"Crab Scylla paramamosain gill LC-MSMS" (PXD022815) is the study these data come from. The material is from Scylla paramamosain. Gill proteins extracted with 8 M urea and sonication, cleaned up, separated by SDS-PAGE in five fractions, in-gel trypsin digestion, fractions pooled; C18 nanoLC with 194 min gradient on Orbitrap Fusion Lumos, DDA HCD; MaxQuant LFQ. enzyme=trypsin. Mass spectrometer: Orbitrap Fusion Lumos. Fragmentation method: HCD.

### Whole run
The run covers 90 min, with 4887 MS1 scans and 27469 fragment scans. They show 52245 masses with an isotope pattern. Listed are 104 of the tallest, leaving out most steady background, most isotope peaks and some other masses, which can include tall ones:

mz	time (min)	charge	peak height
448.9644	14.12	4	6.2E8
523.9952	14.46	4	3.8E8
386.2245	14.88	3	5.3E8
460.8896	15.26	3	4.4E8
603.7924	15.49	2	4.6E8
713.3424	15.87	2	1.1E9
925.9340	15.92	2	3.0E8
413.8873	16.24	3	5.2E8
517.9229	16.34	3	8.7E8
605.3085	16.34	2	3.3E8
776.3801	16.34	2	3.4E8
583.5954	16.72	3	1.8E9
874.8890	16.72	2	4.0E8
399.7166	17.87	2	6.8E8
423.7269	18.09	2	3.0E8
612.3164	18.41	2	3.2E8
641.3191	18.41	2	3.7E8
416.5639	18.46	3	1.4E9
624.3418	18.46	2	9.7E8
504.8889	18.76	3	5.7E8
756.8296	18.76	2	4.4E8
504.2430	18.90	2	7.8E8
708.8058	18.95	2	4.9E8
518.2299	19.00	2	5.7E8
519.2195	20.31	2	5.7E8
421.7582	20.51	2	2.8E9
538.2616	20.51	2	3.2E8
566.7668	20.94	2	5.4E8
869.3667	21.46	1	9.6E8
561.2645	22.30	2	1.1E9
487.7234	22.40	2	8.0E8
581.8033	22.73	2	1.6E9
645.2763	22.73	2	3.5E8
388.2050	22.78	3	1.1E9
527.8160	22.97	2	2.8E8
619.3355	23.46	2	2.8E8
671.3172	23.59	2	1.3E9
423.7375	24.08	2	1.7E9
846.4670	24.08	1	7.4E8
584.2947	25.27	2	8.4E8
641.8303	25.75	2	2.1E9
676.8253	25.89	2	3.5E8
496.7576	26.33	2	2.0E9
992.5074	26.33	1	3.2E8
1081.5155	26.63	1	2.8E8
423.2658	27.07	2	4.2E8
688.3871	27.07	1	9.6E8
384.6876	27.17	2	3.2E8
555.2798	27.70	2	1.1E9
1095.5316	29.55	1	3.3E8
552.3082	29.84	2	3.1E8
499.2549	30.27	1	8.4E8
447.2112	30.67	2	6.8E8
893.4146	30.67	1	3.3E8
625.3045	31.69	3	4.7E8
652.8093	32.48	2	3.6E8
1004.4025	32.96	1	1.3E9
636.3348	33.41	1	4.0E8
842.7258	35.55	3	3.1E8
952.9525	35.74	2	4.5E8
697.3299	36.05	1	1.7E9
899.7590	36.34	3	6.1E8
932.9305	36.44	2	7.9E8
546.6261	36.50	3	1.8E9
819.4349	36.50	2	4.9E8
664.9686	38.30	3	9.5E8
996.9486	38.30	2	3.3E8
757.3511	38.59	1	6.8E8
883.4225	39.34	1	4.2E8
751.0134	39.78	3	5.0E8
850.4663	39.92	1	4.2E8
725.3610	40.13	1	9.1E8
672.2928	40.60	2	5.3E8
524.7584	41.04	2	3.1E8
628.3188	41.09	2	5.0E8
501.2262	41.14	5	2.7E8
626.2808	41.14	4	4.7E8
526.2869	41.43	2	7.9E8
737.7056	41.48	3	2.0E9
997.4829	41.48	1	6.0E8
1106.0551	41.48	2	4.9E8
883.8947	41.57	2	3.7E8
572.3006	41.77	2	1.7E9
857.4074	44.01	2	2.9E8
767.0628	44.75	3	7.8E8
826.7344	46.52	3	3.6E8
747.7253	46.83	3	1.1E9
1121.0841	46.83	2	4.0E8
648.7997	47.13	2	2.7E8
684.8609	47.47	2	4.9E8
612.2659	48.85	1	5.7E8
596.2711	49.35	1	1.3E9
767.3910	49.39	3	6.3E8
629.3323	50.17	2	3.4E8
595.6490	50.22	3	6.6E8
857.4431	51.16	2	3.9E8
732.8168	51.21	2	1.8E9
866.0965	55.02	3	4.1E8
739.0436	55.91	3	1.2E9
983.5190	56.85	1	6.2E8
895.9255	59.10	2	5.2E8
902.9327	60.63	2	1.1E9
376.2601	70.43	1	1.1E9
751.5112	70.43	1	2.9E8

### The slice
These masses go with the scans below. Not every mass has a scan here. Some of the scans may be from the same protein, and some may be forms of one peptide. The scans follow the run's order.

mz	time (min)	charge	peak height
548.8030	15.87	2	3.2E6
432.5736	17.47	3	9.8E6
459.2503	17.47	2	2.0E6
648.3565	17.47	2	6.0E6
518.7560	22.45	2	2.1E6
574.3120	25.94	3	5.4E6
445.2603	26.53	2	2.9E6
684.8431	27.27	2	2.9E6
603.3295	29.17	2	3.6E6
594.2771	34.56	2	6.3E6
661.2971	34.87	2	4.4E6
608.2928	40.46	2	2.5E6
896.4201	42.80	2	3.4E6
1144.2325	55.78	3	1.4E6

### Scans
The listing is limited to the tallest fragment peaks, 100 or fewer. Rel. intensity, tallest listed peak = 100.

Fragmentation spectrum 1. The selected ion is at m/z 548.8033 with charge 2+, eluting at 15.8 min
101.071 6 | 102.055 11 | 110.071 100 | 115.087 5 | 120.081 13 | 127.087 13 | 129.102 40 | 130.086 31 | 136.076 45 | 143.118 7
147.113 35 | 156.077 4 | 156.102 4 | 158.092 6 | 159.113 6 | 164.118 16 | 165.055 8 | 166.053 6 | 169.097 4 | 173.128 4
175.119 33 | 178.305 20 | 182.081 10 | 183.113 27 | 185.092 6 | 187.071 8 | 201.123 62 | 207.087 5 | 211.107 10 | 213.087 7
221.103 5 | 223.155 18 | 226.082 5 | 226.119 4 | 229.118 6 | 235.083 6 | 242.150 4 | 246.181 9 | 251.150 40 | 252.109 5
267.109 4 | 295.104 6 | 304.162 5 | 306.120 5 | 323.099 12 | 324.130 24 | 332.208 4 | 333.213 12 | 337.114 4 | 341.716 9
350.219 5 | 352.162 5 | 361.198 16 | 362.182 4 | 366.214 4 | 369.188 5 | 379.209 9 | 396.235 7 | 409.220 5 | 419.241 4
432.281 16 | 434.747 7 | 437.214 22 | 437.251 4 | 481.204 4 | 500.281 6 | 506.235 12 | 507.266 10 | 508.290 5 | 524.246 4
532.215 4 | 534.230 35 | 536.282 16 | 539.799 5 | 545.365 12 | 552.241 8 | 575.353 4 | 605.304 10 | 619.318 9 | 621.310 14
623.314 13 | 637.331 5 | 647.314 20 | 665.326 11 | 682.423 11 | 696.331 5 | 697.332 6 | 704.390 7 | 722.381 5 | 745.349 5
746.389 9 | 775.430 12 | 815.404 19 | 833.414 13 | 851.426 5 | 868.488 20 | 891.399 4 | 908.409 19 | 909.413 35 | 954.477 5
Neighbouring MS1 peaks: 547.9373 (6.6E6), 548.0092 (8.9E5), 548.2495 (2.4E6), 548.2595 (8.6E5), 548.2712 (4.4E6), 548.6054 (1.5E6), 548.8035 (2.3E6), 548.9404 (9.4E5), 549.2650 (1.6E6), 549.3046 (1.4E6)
Ranked matches: {"EVGEHLVSVK": "99%"}
Protein: Filamin-A (O3P69_013002, A0AAW0TTV3)
Peak identities:
a1: 102.06
imm. H: 110.07
y1-18: 129.10
y1-17: 130.09
y1: 147.11
a2: 201.12
b2-18: 211.11
b2: 229.12
y2: 246.18
GEH-18 internal: 306.12
GEH internal: 324.13
y3: 333.21
y6^2: 341.72
HLV internal: 350.22
y4: 432.28
y8^2: 434.75
GEHL internal: 437.21
HLVS internal: 437.25
a5: 524.25
b5-18: 534.23
prec-18^2: 539.80
y5: 545.37
b5: 552.24
a6: 637.33
b6-18: 647.31
b6: 665.33
y6: 682.42
b7-18: 746.39
b8-18: 833.41
b8: 851.43
y8: 868.49

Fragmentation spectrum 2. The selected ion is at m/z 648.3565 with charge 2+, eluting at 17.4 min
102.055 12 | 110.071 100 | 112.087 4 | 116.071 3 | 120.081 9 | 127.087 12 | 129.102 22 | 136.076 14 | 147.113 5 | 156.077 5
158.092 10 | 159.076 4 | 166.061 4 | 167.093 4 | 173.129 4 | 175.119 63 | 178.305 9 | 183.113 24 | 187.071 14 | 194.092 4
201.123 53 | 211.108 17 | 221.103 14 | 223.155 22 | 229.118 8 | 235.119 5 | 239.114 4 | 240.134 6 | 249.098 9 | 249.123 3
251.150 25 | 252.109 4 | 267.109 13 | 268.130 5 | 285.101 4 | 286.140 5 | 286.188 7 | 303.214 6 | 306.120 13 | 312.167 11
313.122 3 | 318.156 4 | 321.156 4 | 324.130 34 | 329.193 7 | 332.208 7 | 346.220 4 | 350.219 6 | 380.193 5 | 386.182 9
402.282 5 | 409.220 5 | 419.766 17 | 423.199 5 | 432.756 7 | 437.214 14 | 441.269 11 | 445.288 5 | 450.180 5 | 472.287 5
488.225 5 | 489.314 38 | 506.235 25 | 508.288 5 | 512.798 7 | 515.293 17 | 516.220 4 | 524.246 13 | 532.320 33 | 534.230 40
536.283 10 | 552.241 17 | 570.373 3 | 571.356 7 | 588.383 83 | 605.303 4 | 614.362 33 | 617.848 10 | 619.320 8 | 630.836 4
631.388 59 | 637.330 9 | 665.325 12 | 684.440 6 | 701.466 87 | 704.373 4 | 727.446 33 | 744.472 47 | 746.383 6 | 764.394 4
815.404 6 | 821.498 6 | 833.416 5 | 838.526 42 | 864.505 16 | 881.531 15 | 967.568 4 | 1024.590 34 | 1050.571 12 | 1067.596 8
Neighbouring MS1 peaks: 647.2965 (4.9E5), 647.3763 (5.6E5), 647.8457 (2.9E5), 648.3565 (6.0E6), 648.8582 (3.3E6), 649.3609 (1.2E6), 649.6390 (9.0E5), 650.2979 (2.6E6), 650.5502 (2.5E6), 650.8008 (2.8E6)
Compared with scan 1, this peptide measures about 199.11 Da heavier. Shared peaks include that scan's b2, b5 and b6. Moved by the same mass: that scan's y1 to 346.22 (y2 here), y2 to 445.29 (y3 here), y3 to 532.32 (y4 here), y4 to 631.39 (y5 here), y5 to 744.47 (y6 here).
Ranked matches: {"EVGEHLVSVK(+43.01)R": "90%"}
Protein: Filamin-A (O3P69_013002, A0AAW0TTV3)
Peak identities:
a1: 102.06
imm. H: 110.07
imm. R-17: 112.09
y1-17: 158.09
GE-28 internal: 159.08
y1: 175.12
GE internal: 187.07
a2: 201.12
b2-18: 211.11
HL-28 internal: 223.16
b2: 229.12
EH-28 internal: 239.11
EH-18 internal: 249.10
HL internal: 251.15
EH internal: 267.11
b3-18: 268.13
b3: 286.14
GEH-18 internal: 306.12
GEH internal: 324.13
y2-17: 329.19
y2: 346.22
HLV internal: 350.22
EHL internal: 380.19
VGEH internal: 423.20
y7-17^2: 432.76
GEHL internal: 437.21
y7^2: 441.27
y3: 445.29
y4-17: 515.29
a5: 524.25
y4: 532.32
b5-18: 534.23
b5: 552.24
y5-17: 614.36
y5: 631.39
a6: 637.33
b6: 665.33
y6-17: 727.45
y6: 744.47
b7-18: 746.38
b7: 764.39
b8-18: 833.42
y7-17: 864.51
y7: 881.53
y9-17: 1050.57
y9: 1067.60

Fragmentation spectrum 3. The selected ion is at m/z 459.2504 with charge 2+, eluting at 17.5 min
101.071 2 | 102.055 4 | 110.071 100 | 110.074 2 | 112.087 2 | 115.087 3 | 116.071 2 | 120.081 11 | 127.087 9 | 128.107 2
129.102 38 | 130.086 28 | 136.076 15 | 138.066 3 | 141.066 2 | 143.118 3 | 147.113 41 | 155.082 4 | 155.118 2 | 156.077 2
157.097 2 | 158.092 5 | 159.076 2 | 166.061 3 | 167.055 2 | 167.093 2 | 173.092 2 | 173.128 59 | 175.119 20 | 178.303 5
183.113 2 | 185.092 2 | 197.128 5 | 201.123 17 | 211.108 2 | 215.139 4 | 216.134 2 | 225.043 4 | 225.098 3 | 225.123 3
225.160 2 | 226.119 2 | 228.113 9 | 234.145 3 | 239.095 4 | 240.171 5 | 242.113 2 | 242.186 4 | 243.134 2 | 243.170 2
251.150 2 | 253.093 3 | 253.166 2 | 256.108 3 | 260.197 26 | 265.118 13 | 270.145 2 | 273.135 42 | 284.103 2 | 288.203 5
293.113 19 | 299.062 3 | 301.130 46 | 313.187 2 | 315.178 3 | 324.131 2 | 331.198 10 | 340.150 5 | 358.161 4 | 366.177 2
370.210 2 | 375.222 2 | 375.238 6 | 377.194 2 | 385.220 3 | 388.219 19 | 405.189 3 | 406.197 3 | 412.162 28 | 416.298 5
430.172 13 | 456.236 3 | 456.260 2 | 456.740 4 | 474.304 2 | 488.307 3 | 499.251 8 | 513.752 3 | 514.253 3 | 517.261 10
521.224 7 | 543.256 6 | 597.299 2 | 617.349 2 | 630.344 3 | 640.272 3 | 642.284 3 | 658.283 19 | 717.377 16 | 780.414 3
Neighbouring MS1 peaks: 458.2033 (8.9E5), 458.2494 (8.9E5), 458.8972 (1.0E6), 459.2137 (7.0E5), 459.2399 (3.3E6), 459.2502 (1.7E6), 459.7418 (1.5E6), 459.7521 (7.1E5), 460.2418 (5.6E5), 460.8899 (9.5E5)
Ranked matches: {"SLSIEGPSK": "99%"}
Protein: Filamin-A (O3P69_013002, A0AAW0TTV3)
Peak identities:
imm. E: 102.06
y1-18: 129.10
y1-17: 130.09
y1: 147.11
a2: 173.13
b2-18: 183.11
b2: 201.12
y2-18: 216.13
y2: 234.15
GPS internal: 242.11
b3-18: 270.15
y3-18: 313.19
y3: 331.20
y4-18: 370.21
y4: 388.22
y5-18: 499.25
y5: 517.26
y6: 630.34
y7: 717.38

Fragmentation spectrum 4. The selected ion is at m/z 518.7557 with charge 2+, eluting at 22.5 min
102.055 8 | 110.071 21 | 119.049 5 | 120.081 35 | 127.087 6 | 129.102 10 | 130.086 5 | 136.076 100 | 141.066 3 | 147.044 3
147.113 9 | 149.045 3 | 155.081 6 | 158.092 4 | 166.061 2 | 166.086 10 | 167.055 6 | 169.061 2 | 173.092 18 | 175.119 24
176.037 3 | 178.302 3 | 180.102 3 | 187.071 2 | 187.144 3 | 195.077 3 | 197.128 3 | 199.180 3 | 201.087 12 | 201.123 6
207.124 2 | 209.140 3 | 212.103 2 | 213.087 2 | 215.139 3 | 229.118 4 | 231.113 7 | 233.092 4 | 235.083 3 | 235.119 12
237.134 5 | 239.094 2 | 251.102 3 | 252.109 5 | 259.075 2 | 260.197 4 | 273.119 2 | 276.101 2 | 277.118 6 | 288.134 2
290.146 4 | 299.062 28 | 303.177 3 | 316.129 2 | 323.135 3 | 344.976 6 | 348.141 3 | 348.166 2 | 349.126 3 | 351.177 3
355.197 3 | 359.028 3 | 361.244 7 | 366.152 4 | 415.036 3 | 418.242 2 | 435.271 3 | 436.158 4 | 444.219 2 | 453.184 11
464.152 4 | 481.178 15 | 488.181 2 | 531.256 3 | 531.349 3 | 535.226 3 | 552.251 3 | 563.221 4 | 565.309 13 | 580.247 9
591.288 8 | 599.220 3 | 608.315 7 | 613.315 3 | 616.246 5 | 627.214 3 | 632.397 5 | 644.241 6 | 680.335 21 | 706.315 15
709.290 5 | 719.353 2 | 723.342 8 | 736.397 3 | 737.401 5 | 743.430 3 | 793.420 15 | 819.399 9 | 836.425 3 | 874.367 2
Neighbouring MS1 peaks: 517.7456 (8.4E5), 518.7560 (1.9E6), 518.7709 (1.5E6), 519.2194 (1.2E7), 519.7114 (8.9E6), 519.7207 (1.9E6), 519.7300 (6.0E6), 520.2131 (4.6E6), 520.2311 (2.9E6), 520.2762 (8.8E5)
Ranked matches: {"AEIDFK(+43.01)DR": "85%"}
Protein: Filamin-A (O3P69_013002, A0AAW0TTV3)
Peak identities:
imm. E: 102.06
imm. F: 120.08
y1-17: 158.09
a2: 173.09
y1: 175.12
b2: 201.09
y2-17: 273.12
y2: 290.15
y3-17: 444.22
y4-17: 591.29
y4: 608.32
y5-17: 706.32
y5: 723.34
y6-17: 819.40
y6: 836.43

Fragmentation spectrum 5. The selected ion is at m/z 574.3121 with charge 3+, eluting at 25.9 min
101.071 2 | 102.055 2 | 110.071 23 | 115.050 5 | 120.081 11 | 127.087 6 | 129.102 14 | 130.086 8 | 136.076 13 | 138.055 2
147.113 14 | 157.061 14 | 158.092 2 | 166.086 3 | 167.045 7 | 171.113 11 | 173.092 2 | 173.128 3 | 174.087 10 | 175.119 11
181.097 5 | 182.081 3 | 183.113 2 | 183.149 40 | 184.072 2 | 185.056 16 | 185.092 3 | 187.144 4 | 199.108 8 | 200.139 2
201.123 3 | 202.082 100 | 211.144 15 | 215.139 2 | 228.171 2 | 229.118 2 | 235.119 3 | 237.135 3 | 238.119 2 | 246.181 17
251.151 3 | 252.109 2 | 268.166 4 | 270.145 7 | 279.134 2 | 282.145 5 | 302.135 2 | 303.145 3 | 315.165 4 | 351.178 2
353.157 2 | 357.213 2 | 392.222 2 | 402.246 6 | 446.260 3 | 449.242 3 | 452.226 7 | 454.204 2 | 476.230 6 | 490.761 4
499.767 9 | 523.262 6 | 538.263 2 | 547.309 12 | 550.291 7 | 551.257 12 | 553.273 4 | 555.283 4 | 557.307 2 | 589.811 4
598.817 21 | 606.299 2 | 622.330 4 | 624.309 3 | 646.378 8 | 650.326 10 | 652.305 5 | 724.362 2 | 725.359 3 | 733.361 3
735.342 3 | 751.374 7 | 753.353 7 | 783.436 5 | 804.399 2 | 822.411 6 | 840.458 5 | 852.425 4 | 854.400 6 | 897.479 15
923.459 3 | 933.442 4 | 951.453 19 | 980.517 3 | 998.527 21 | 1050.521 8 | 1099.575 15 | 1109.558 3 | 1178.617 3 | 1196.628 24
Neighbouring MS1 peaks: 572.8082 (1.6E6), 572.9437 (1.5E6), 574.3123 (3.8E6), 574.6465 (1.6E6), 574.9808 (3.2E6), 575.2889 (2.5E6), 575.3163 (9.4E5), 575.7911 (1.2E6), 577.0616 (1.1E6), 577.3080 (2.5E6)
Ranked matches: {"SNIPLPTTGGHVTAEVK": "99%"}
Protein: Filamin-A (O3P69_013002, A0AAW0TTV3)
Peak identities:
imm. E: 102.06
imm. H: 110.07
GG internal: 115.05
y1-18: 129.10
y1-17: 130.09
y1: 147.11
PT-28 internal: 171.11
TA internal: 173.09
VT-28 internal: 173.13
a2: 174.09
PT-18 internal: 181.10
VT-18 internal: 183.11
IP-28 internal: 183.15
b2-18: 184.07
b2-17: 185.06
PT internal: 199.11
VT internal: 201.12
b2: 202.08
IP internal: 211.14
y2-18: 228.17
EV internal: 229.12
HV internal: 237.14
y2: 246.18
GGH internal: 252.11
TAE internal: 302.14
b3: 315.17
GGHV internal: 351.18
TGGH internal: 353.16
y3-18: 357.21
y7^2: 392.22
y4: 446.26
y9^2: 449.24
y10-18^2: 490.76
y10^2: 499.77
y5: 547.31
y11^2: 550.29
PTTGGH internal: 551.26
y12-18^2: 589.81
y12^2: 598.82
y6: 646.38
y7: 783.44
y8: 840.46
y9: 897.48
y10-18: 980.52
y10: 998.53
y11: 1099.58
y12-18: 1178.62
y12: 1196.63

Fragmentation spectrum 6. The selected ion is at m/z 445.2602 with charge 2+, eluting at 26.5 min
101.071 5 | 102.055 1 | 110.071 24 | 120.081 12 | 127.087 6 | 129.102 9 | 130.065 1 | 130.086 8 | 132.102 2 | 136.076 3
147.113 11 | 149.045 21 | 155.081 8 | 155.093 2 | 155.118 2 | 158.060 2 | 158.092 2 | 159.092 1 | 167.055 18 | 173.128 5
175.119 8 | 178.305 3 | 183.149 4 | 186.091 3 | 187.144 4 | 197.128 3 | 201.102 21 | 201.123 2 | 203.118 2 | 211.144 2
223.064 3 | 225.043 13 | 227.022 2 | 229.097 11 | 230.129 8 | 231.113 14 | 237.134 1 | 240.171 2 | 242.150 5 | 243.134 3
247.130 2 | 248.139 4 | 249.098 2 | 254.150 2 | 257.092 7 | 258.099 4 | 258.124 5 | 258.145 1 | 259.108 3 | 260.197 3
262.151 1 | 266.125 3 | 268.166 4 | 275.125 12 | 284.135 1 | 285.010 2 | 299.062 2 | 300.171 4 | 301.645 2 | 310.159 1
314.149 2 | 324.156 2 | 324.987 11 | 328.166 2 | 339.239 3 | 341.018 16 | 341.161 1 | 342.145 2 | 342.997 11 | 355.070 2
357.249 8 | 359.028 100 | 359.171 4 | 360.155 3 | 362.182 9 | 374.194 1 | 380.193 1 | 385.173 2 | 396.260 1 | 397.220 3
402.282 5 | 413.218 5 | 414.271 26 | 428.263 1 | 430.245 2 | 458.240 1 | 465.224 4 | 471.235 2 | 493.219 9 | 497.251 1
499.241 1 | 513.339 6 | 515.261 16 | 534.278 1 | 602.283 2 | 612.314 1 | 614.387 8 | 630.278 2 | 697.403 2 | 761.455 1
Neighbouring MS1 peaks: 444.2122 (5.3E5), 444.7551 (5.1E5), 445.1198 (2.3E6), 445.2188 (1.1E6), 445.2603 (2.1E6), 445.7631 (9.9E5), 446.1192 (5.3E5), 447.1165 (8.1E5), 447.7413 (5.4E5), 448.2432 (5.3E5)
Ranked matches: {"QFTVGPLK": "99%"}
Protein: Filamin-A (O3P69_013002, A0AAW0TTV3)
Peak identities:
a1: 101.07
imm. F: 120.08
y1-18: 129.10
y1-17: 130.09
y1: 147.11
a2: 248.14
VGP internal: 254.15
b2-18: 258.12
TVG internal: 258.15
b2-17: 259.11
y2: 260.20
GPL internal: 268.17
y3-18: 339.24
y3: 357.25
b3-18: 359.17
b3-17: 360.16
y4-18: 396.26
y4: 414.27
b4-18: 458.24
y5: 513.34
b5-18: 515.26
b6-18: 612.31
y6: 614.39
y7: 761.46

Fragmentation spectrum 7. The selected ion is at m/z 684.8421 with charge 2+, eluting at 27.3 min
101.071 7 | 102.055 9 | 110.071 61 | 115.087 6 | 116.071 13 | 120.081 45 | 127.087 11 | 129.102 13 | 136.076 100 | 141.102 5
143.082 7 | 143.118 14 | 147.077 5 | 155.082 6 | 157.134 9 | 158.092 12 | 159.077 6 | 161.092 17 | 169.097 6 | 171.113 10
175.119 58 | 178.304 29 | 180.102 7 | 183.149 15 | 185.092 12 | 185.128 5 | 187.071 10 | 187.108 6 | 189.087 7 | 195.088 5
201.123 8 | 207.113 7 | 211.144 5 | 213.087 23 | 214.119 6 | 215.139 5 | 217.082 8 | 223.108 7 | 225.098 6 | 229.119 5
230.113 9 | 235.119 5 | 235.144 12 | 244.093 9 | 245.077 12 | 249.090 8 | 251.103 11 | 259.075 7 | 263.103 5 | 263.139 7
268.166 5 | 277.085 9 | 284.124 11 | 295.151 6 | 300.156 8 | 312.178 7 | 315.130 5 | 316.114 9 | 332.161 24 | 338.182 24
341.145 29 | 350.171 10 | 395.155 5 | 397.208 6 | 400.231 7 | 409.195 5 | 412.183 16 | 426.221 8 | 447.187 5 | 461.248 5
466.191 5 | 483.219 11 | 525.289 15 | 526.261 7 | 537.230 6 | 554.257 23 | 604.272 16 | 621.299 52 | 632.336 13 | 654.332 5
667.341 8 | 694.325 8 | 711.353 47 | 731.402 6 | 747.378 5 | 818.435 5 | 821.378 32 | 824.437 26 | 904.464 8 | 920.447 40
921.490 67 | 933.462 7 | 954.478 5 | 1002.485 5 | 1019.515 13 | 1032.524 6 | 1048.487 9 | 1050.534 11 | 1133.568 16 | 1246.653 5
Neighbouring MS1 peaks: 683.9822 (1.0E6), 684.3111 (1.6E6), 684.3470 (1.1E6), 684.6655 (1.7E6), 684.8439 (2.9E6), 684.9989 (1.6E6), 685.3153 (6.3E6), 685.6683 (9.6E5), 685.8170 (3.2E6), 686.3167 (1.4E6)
Ranked matches: {"VSYVVAEPGEYR": "99%"}
Protein: Filamin-A (O3P69_013002, A0AAW0TTV3)
Peak identities:
imm. E: 102.06
imm. Y: 136.08
y1-17: 158.09
b2-18: 169.10
y1: 175.12
b2: 187.11
EPG internal: 284.12
VAE internal: 300.16
b3-18: 332.16
y2: 338.18
b3: 350.17
VAEP internal: 397.21
PGEY internal: 447.19
y5-17: 604.27
y5: 621.30
y7: 821.38
y8: 920.45
y9-17: 1002.49
y9: 1019.52

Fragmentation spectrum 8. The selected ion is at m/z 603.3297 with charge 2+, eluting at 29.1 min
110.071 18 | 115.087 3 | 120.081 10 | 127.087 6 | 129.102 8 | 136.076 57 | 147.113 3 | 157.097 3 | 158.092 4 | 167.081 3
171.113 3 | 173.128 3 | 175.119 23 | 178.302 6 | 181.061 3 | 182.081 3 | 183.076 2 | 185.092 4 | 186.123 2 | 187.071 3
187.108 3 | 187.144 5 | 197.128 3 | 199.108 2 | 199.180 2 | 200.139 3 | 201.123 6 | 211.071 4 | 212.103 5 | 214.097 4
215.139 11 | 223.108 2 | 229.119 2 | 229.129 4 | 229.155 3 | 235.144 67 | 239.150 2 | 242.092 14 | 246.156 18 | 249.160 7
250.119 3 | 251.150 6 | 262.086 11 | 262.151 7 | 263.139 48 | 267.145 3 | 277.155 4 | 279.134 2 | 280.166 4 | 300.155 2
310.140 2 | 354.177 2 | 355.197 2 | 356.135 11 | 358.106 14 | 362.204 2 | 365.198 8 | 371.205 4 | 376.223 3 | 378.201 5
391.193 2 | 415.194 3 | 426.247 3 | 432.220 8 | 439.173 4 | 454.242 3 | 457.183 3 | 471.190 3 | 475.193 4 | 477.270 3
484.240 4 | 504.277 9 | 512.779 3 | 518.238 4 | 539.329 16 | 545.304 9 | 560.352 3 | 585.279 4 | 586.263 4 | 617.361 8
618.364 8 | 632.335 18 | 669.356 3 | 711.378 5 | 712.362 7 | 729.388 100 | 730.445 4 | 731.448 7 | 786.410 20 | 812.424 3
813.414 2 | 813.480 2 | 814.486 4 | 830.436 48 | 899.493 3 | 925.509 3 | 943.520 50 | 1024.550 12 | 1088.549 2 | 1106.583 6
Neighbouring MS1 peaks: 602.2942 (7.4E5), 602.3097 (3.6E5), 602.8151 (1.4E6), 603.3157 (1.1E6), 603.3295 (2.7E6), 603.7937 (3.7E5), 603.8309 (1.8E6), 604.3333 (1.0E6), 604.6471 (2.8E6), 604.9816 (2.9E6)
Ranked matches: {"VYITPSLGEAR": "99%"}
Protein: Filamin-A (O3P69_013002, A0AAW0TTV3)
Peak identities:
imm. Y: 136.08
PS-28 internal: 157.10
y1-17: 158.09
PS-18 internal: 167.08
LG internal: 171.11
SL-28 internal: 173.13
y1: 175.12
PS internal: 185.09
GE internal: 187.07
IT-28 internal: 187.14
IT-18 internal: 197.13
TP internal: 199.11
SL internal: 201.12
IT internal: 215.14
y2-17: 229.13
a2: 235.14
y2: 246.16
YI-28 internal: 249.16
b2: 263.14
YI internal: 277.16
LGE internal: 300.16
PSLG internal: 355.20
y7^2: 365.20
b3: 376.22
YIT internal: 378.20
y4-17: 415.19
y4: 432.22
b4: 477.27
PSLGE internal: 484.24
y5: 545.30
y6: 632.34
y7-18: 711.38
y7-17: 712.36
y7: 729.39
y8-18: 812.42
y8-17: 813.41
y8: 830.44
y9-18: 925.51
y9: 943.52
y10: 1106.58

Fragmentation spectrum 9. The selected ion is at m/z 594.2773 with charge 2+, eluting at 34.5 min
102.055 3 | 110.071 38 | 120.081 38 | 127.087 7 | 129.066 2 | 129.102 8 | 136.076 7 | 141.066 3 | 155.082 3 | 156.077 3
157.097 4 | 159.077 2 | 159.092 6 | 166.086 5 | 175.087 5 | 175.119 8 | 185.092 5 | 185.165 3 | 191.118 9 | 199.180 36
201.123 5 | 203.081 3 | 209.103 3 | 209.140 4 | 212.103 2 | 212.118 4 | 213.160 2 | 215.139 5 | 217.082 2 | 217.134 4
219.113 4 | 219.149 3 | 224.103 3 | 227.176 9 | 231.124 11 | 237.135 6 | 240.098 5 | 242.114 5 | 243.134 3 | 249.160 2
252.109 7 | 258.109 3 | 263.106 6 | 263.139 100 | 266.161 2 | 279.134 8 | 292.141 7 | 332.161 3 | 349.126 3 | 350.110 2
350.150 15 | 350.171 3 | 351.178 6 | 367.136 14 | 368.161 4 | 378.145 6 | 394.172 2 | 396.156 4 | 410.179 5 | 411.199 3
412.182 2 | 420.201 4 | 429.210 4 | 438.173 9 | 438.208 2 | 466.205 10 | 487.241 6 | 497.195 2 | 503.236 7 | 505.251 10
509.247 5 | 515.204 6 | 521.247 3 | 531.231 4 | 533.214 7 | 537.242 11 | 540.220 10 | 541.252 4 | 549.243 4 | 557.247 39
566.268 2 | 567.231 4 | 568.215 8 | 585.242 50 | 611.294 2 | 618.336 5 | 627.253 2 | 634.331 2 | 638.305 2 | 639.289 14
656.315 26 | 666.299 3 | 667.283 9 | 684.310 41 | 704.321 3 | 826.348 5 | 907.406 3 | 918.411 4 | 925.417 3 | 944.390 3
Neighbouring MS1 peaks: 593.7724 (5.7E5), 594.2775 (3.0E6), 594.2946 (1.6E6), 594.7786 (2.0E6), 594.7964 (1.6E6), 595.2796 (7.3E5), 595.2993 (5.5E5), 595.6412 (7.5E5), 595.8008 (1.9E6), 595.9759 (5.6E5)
Ranked matches: {"FADNHVPGSPF": "98%"}
Protein: Filamin-A (O3P69_013002, A0AAW0TTV3)
Peak identities:
imm. H: 110.07
imm. F: 120.08
y1: 166.09
a2: 191.12
b2: 219.11
PGS-18 internal: 224.10
PGS internal: 242.11
y2: 263.14
y3-18: 332.16
y3: 350.17
NHV internal: 351.18
DNH internal: 367.14
ADNH internal: 438.17
DNHV internal: 466.21
a5: 557.25
b5-18: 567.23
b5-17: 568.22
b5: 585.24
a6: 656.32
b6-18: 666.30
b6-17: 667.28
b6: 684.31
b9-18: 907.41
b9: 925.42

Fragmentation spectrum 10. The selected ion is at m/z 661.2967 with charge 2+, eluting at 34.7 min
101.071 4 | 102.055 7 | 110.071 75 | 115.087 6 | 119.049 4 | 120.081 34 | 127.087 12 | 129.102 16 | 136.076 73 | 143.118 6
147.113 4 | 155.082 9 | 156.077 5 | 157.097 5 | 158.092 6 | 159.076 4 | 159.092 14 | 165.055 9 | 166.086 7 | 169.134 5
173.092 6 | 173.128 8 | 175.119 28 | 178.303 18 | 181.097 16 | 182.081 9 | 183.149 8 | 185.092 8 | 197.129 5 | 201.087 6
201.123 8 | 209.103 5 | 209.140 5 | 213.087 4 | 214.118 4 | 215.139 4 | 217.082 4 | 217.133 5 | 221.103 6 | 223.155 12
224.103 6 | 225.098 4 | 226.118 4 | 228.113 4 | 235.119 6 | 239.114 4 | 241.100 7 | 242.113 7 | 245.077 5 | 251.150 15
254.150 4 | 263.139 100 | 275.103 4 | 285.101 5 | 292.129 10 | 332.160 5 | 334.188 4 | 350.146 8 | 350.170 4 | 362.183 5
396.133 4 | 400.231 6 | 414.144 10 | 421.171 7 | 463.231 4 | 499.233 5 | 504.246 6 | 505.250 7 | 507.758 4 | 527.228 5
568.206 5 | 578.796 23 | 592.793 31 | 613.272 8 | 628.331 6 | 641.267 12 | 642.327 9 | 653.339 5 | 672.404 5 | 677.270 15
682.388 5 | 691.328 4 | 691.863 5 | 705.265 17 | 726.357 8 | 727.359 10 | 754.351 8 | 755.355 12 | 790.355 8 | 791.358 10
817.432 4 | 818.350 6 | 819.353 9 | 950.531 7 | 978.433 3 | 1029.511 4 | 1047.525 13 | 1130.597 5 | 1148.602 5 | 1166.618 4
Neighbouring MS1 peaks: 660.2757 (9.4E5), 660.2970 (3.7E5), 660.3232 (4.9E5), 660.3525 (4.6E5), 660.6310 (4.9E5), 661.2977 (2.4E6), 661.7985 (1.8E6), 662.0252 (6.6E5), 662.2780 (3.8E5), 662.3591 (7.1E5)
Ranked matches: {"YQEM(+15.99)HIPGSPF": "99%"}
Protein: Filamin-A (O3P69_013002, A0AAW0TTV3)
Peak identities:
imm. Q: 101.07
imm. E: 102.06
imm. H: 110.07
imm. F: 120.08
imm. Y: 136.08
y1: 166.09
PGS-18 internal: 224.10
PGS internal: 242.11
y2: 263.14
b2-17: 275.10
b2: 292.13
y3-18: 332.16
y3: 350.17
EM(+15.99)H-18 internal: 396.13
EM(+15.99)H internal: 414.14
b3: 421.17
y5: 504.25
EM(+15.99)HI internal: 527.23
b4: 568.21
b5-64: 641.27
a5: 677.27
b5: 705.27
b6-64: 754.35
a6: 790.36
b6: 818.35

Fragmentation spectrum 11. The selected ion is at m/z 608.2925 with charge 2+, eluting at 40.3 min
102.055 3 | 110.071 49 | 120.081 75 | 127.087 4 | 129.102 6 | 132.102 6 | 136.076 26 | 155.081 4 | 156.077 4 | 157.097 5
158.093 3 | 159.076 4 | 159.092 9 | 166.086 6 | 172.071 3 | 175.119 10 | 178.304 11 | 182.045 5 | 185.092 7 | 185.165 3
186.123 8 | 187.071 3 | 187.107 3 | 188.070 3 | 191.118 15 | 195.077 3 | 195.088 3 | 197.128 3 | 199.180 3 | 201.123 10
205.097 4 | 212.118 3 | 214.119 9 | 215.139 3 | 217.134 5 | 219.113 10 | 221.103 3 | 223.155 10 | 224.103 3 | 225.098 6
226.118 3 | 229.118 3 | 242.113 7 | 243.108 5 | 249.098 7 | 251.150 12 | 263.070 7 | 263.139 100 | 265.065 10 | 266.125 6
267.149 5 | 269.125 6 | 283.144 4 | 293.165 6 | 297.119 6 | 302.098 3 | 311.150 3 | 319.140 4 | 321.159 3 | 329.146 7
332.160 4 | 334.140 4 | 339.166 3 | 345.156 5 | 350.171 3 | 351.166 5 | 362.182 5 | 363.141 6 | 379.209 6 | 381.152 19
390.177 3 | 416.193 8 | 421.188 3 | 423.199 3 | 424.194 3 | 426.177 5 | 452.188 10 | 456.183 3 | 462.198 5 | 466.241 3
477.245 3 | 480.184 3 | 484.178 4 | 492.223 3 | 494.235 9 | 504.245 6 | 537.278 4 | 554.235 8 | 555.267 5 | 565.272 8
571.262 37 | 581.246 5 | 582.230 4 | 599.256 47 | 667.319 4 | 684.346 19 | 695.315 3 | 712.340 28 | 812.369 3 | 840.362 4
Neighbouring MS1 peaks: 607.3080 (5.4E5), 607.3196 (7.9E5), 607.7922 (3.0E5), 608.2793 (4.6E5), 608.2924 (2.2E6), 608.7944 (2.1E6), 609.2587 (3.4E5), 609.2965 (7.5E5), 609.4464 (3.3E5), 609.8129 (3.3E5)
Ranked matches: {"FADQHIPGSPF": "99%"}
Protein: Filamin-A (O3P69_013002, A0AAW0TTV3)
Peak identities:
imm. H: 110.07
imm. F: 120.08
PG-28 internal: 127.09
PG internal: 155.08
SP-28 internal: 157.10
AD-28 internal: 159.08
y1: 166.09
SP internal: 185.09
AD internal: 187.07
a2: 191.12
b2: 219.11
HI-28 internal: 223.16
PGS-18 internal: 224.10
PGS internal: 242.11
HI internal: 251.15
y2: 263.14
QH internal: 266.13
y3-18: 332.16
b3: 334.14
PGSP internal: 339.17
y3: 350.17
QHI internal: 379.21
DQH internal: 381.15
ADQH internal: 452.19
b4: 462.20
DQHI internal: 494.24
y5: 504.25
a5: 571.26
b5-18: 581.25
b5-17: 582.23
b5: 599.26
a6: 684.35
b6-17: 695.32
b6: 712.34

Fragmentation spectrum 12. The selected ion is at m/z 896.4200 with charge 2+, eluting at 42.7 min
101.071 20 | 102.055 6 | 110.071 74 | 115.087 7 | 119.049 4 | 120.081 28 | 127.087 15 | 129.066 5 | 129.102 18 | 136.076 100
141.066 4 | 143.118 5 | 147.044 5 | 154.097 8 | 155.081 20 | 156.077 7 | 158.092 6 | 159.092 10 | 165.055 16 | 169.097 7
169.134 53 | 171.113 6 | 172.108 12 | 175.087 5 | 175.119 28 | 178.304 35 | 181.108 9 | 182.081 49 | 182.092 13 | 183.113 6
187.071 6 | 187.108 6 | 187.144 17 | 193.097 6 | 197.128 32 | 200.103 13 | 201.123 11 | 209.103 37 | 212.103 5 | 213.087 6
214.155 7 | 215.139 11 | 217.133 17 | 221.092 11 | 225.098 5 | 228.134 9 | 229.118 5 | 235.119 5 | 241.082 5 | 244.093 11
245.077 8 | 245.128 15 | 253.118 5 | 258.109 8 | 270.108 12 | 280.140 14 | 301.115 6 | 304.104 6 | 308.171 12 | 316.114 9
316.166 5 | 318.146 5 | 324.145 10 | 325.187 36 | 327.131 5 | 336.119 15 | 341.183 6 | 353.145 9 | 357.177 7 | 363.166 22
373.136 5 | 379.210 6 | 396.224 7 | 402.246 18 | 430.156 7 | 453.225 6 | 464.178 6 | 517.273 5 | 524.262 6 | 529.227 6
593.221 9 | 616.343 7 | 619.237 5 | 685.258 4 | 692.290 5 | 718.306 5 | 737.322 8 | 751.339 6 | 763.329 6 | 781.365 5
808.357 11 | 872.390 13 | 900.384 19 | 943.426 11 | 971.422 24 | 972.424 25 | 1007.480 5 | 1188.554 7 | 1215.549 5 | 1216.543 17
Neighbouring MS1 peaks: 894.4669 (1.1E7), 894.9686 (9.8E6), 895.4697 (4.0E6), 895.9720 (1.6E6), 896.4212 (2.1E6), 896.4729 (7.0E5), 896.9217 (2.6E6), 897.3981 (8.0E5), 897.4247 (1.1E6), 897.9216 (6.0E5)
Ranked matches: {"YGDQEVAHAPFPVQAY": "99%"}
Protein: Filamin-A (O3P69_013002, A0AAW0TTV3)
Peak identities:
imm. Q: 101.07
imm. E: 102.06
imm. H: 110.07
imm. F: 120.08
imm. Y: 136.08
y1: 182.08
a2: 193.10
b2: 221.09
y2: 253.12
AHA internal: 280.14
GDQ internal: 301.12
VAH internal: 308.17
APF internal: 316.17
PVQ internal: 325.19
b3: 336.12
QEV internal: 357.18
y3-18: 363.17
DQE internal: 373.14
VAHA internal: 379.21
PVQA internal: 396.22
GDQE internal: 430.16
HAPF internal: 453.23
b4: 464.18
b5: 593.22
b6: 692.29
b7: 763.33
a8: 872.39
b8: 900.38
a9: 943.43
b9: 971.42
b9+i: 972.42
b11: 1215.55

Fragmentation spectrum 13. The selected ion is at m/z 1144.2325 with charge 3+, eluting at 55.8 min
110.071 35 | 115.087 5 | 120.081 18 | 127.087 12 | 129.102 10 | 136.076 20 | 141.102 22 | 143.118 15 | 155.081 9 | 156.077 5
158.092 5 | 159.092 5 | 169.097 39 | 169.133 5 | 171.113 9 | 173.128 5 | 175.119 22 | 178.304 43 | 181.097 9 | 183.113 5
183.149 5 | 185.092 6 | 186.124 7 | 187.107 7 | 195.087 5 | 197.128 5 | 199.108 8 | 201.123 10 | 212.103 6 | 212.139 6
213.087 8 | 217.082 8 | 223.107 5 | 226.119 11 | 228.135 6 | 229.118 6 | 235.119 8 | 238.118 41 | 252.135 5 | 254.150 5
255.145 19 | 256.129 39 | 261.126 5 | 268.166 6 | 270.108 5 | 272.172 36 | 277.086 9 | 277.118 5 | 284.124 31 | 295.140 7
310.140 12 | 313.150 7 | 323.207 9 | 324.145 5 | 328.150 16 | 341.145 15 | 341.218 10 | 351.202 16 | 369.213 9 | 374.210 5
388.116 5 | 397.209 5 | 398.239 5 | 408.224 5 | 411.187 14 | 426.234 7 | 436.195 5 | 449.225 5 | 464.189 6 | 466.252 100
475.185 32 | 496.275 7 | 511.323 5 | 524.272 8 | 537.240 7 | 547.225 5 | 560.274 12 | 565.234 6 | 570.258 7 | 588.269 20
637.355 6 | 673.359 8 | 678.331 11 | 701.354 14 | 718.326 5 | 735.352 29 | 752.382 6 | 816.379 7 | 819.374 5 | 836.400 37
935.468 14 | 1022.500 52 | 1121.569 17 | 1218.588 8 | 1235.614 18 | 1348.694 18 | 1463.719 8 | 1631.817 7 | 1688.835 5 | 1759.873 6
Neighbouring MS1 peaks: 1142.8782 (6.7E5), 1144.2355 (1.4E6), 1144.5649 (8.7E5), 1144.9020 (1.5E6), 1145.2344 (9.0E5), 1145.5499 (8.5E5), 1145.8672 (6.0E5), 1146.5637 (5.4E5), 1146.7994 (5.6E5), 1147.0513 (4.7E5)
Ranked matches: {"GIPASLPTEM(+15.99)LIDTTDAGPADLNVSVTGPDGHPR": "99%"}
Protein: Filamin-A (O3P69_013002, A0AAW0TTV3)
Peak identities:
imm. H: 110.07
a2: 143.12
y1-17: 158.09
b2: 171.11
y1: 175.12
AGP internal: 226.12
PAS-18 internal: 238.12
y2-17: 255.15
PAS internal: 256.13
b3: 268.17
GPD internal: 270.11
y2: 272.17
PAD internal: 284.12
PTE-18 internal: 310.14
PTE internal: 328.15
DAGP internal: 341.15
IPAS internal: 369.21
M(+15.99)LI internal: 374.21
PADL internal: 397.21
a5: 398.24
b5-18: 408.22
b5: 426.23
y4-17: 449.23
y4: 466.25
PTEM(+15.99) internal: 475.19
PTEM(+15.99)L internal: 588.27
y6: 678.33
PTEM(+15.99)LI internal: 701.35
y7-17: 718.33
y7: 735.35
y8-17: 819.37
y8: 836.40
y9: 935.47
y10: 1022.50
y11: 1121.57
y12-17: 1218.59
y12: 1235.61
y13: 1348.69
y14: 1463.72
y16: 1631.82
y17: 1688.84
y18: 1759.87

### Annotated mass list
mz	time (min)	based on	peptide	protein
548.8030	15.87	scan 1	EVGEHLVSVK	Filamin-A (A0AAW0TTV3)
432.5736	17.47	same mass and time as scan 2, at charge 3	EVGEHLVSVK(+43.01)R	Filamin-A (A0AAW0TTV3)
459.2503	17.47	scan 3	SLSIEGPSK	Filamin-A (A0AAW0TTV3)
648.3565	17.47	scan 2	EVGEHLVSVK(+43.01)R	Filamin-A (A0AAW0TTV3)
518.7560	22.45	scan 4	AEIDFK(+43.01)DR	Filamin-A (A0AAW0TTV3)
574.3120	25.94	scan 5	SNIPLPTTGGHVTAEVK	Filamin-A (A0AAW0TTV3)
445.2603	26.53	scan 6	QFTVGPLK	Filamin-A (A0AAW0TTV3)
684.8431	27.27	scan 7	VSYVVAEPGEYR	Filamin-A (A0AAW0TTV3)
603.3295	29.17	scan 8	VYITPSLGEAR	Filamin-A (A0AAW0TTV3)
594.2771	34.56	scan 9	FADNHVPGSPF	Filamin-A (A0AAW0TTV3)
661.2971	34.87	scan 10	YQEM(+15.99)HIPGSPF	Filamin-A (A0AAW0TTV3)
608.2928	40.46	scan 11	FADQHIPGSPF	Filamin-A (A0AAW0TTV3)
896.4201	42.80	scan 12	YGDQEVAHAPFPVQAY	Filamin-A (A0AAW0TTV3)
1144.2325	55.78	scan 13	GIPASLPTEM(+15.99)LIDTTDAGPADLNVSVTGPDGHPR	Filamin-A (A0AAW0TTV3)

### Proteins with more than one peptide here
- Scans 1, 2, 3, 4, 5, 6, 7, 8, 9, 10, 11, 12 and 13: 13 peptides of Filamin-A (O3P69_013002, A0AAW0TTV3). These scans cover residues 68-78, 201-234, 264-279, 403-419, 632-642, 698-706, 737-747, 835-853, 900-907, 914-925 and 942-952 of its 1265 residues.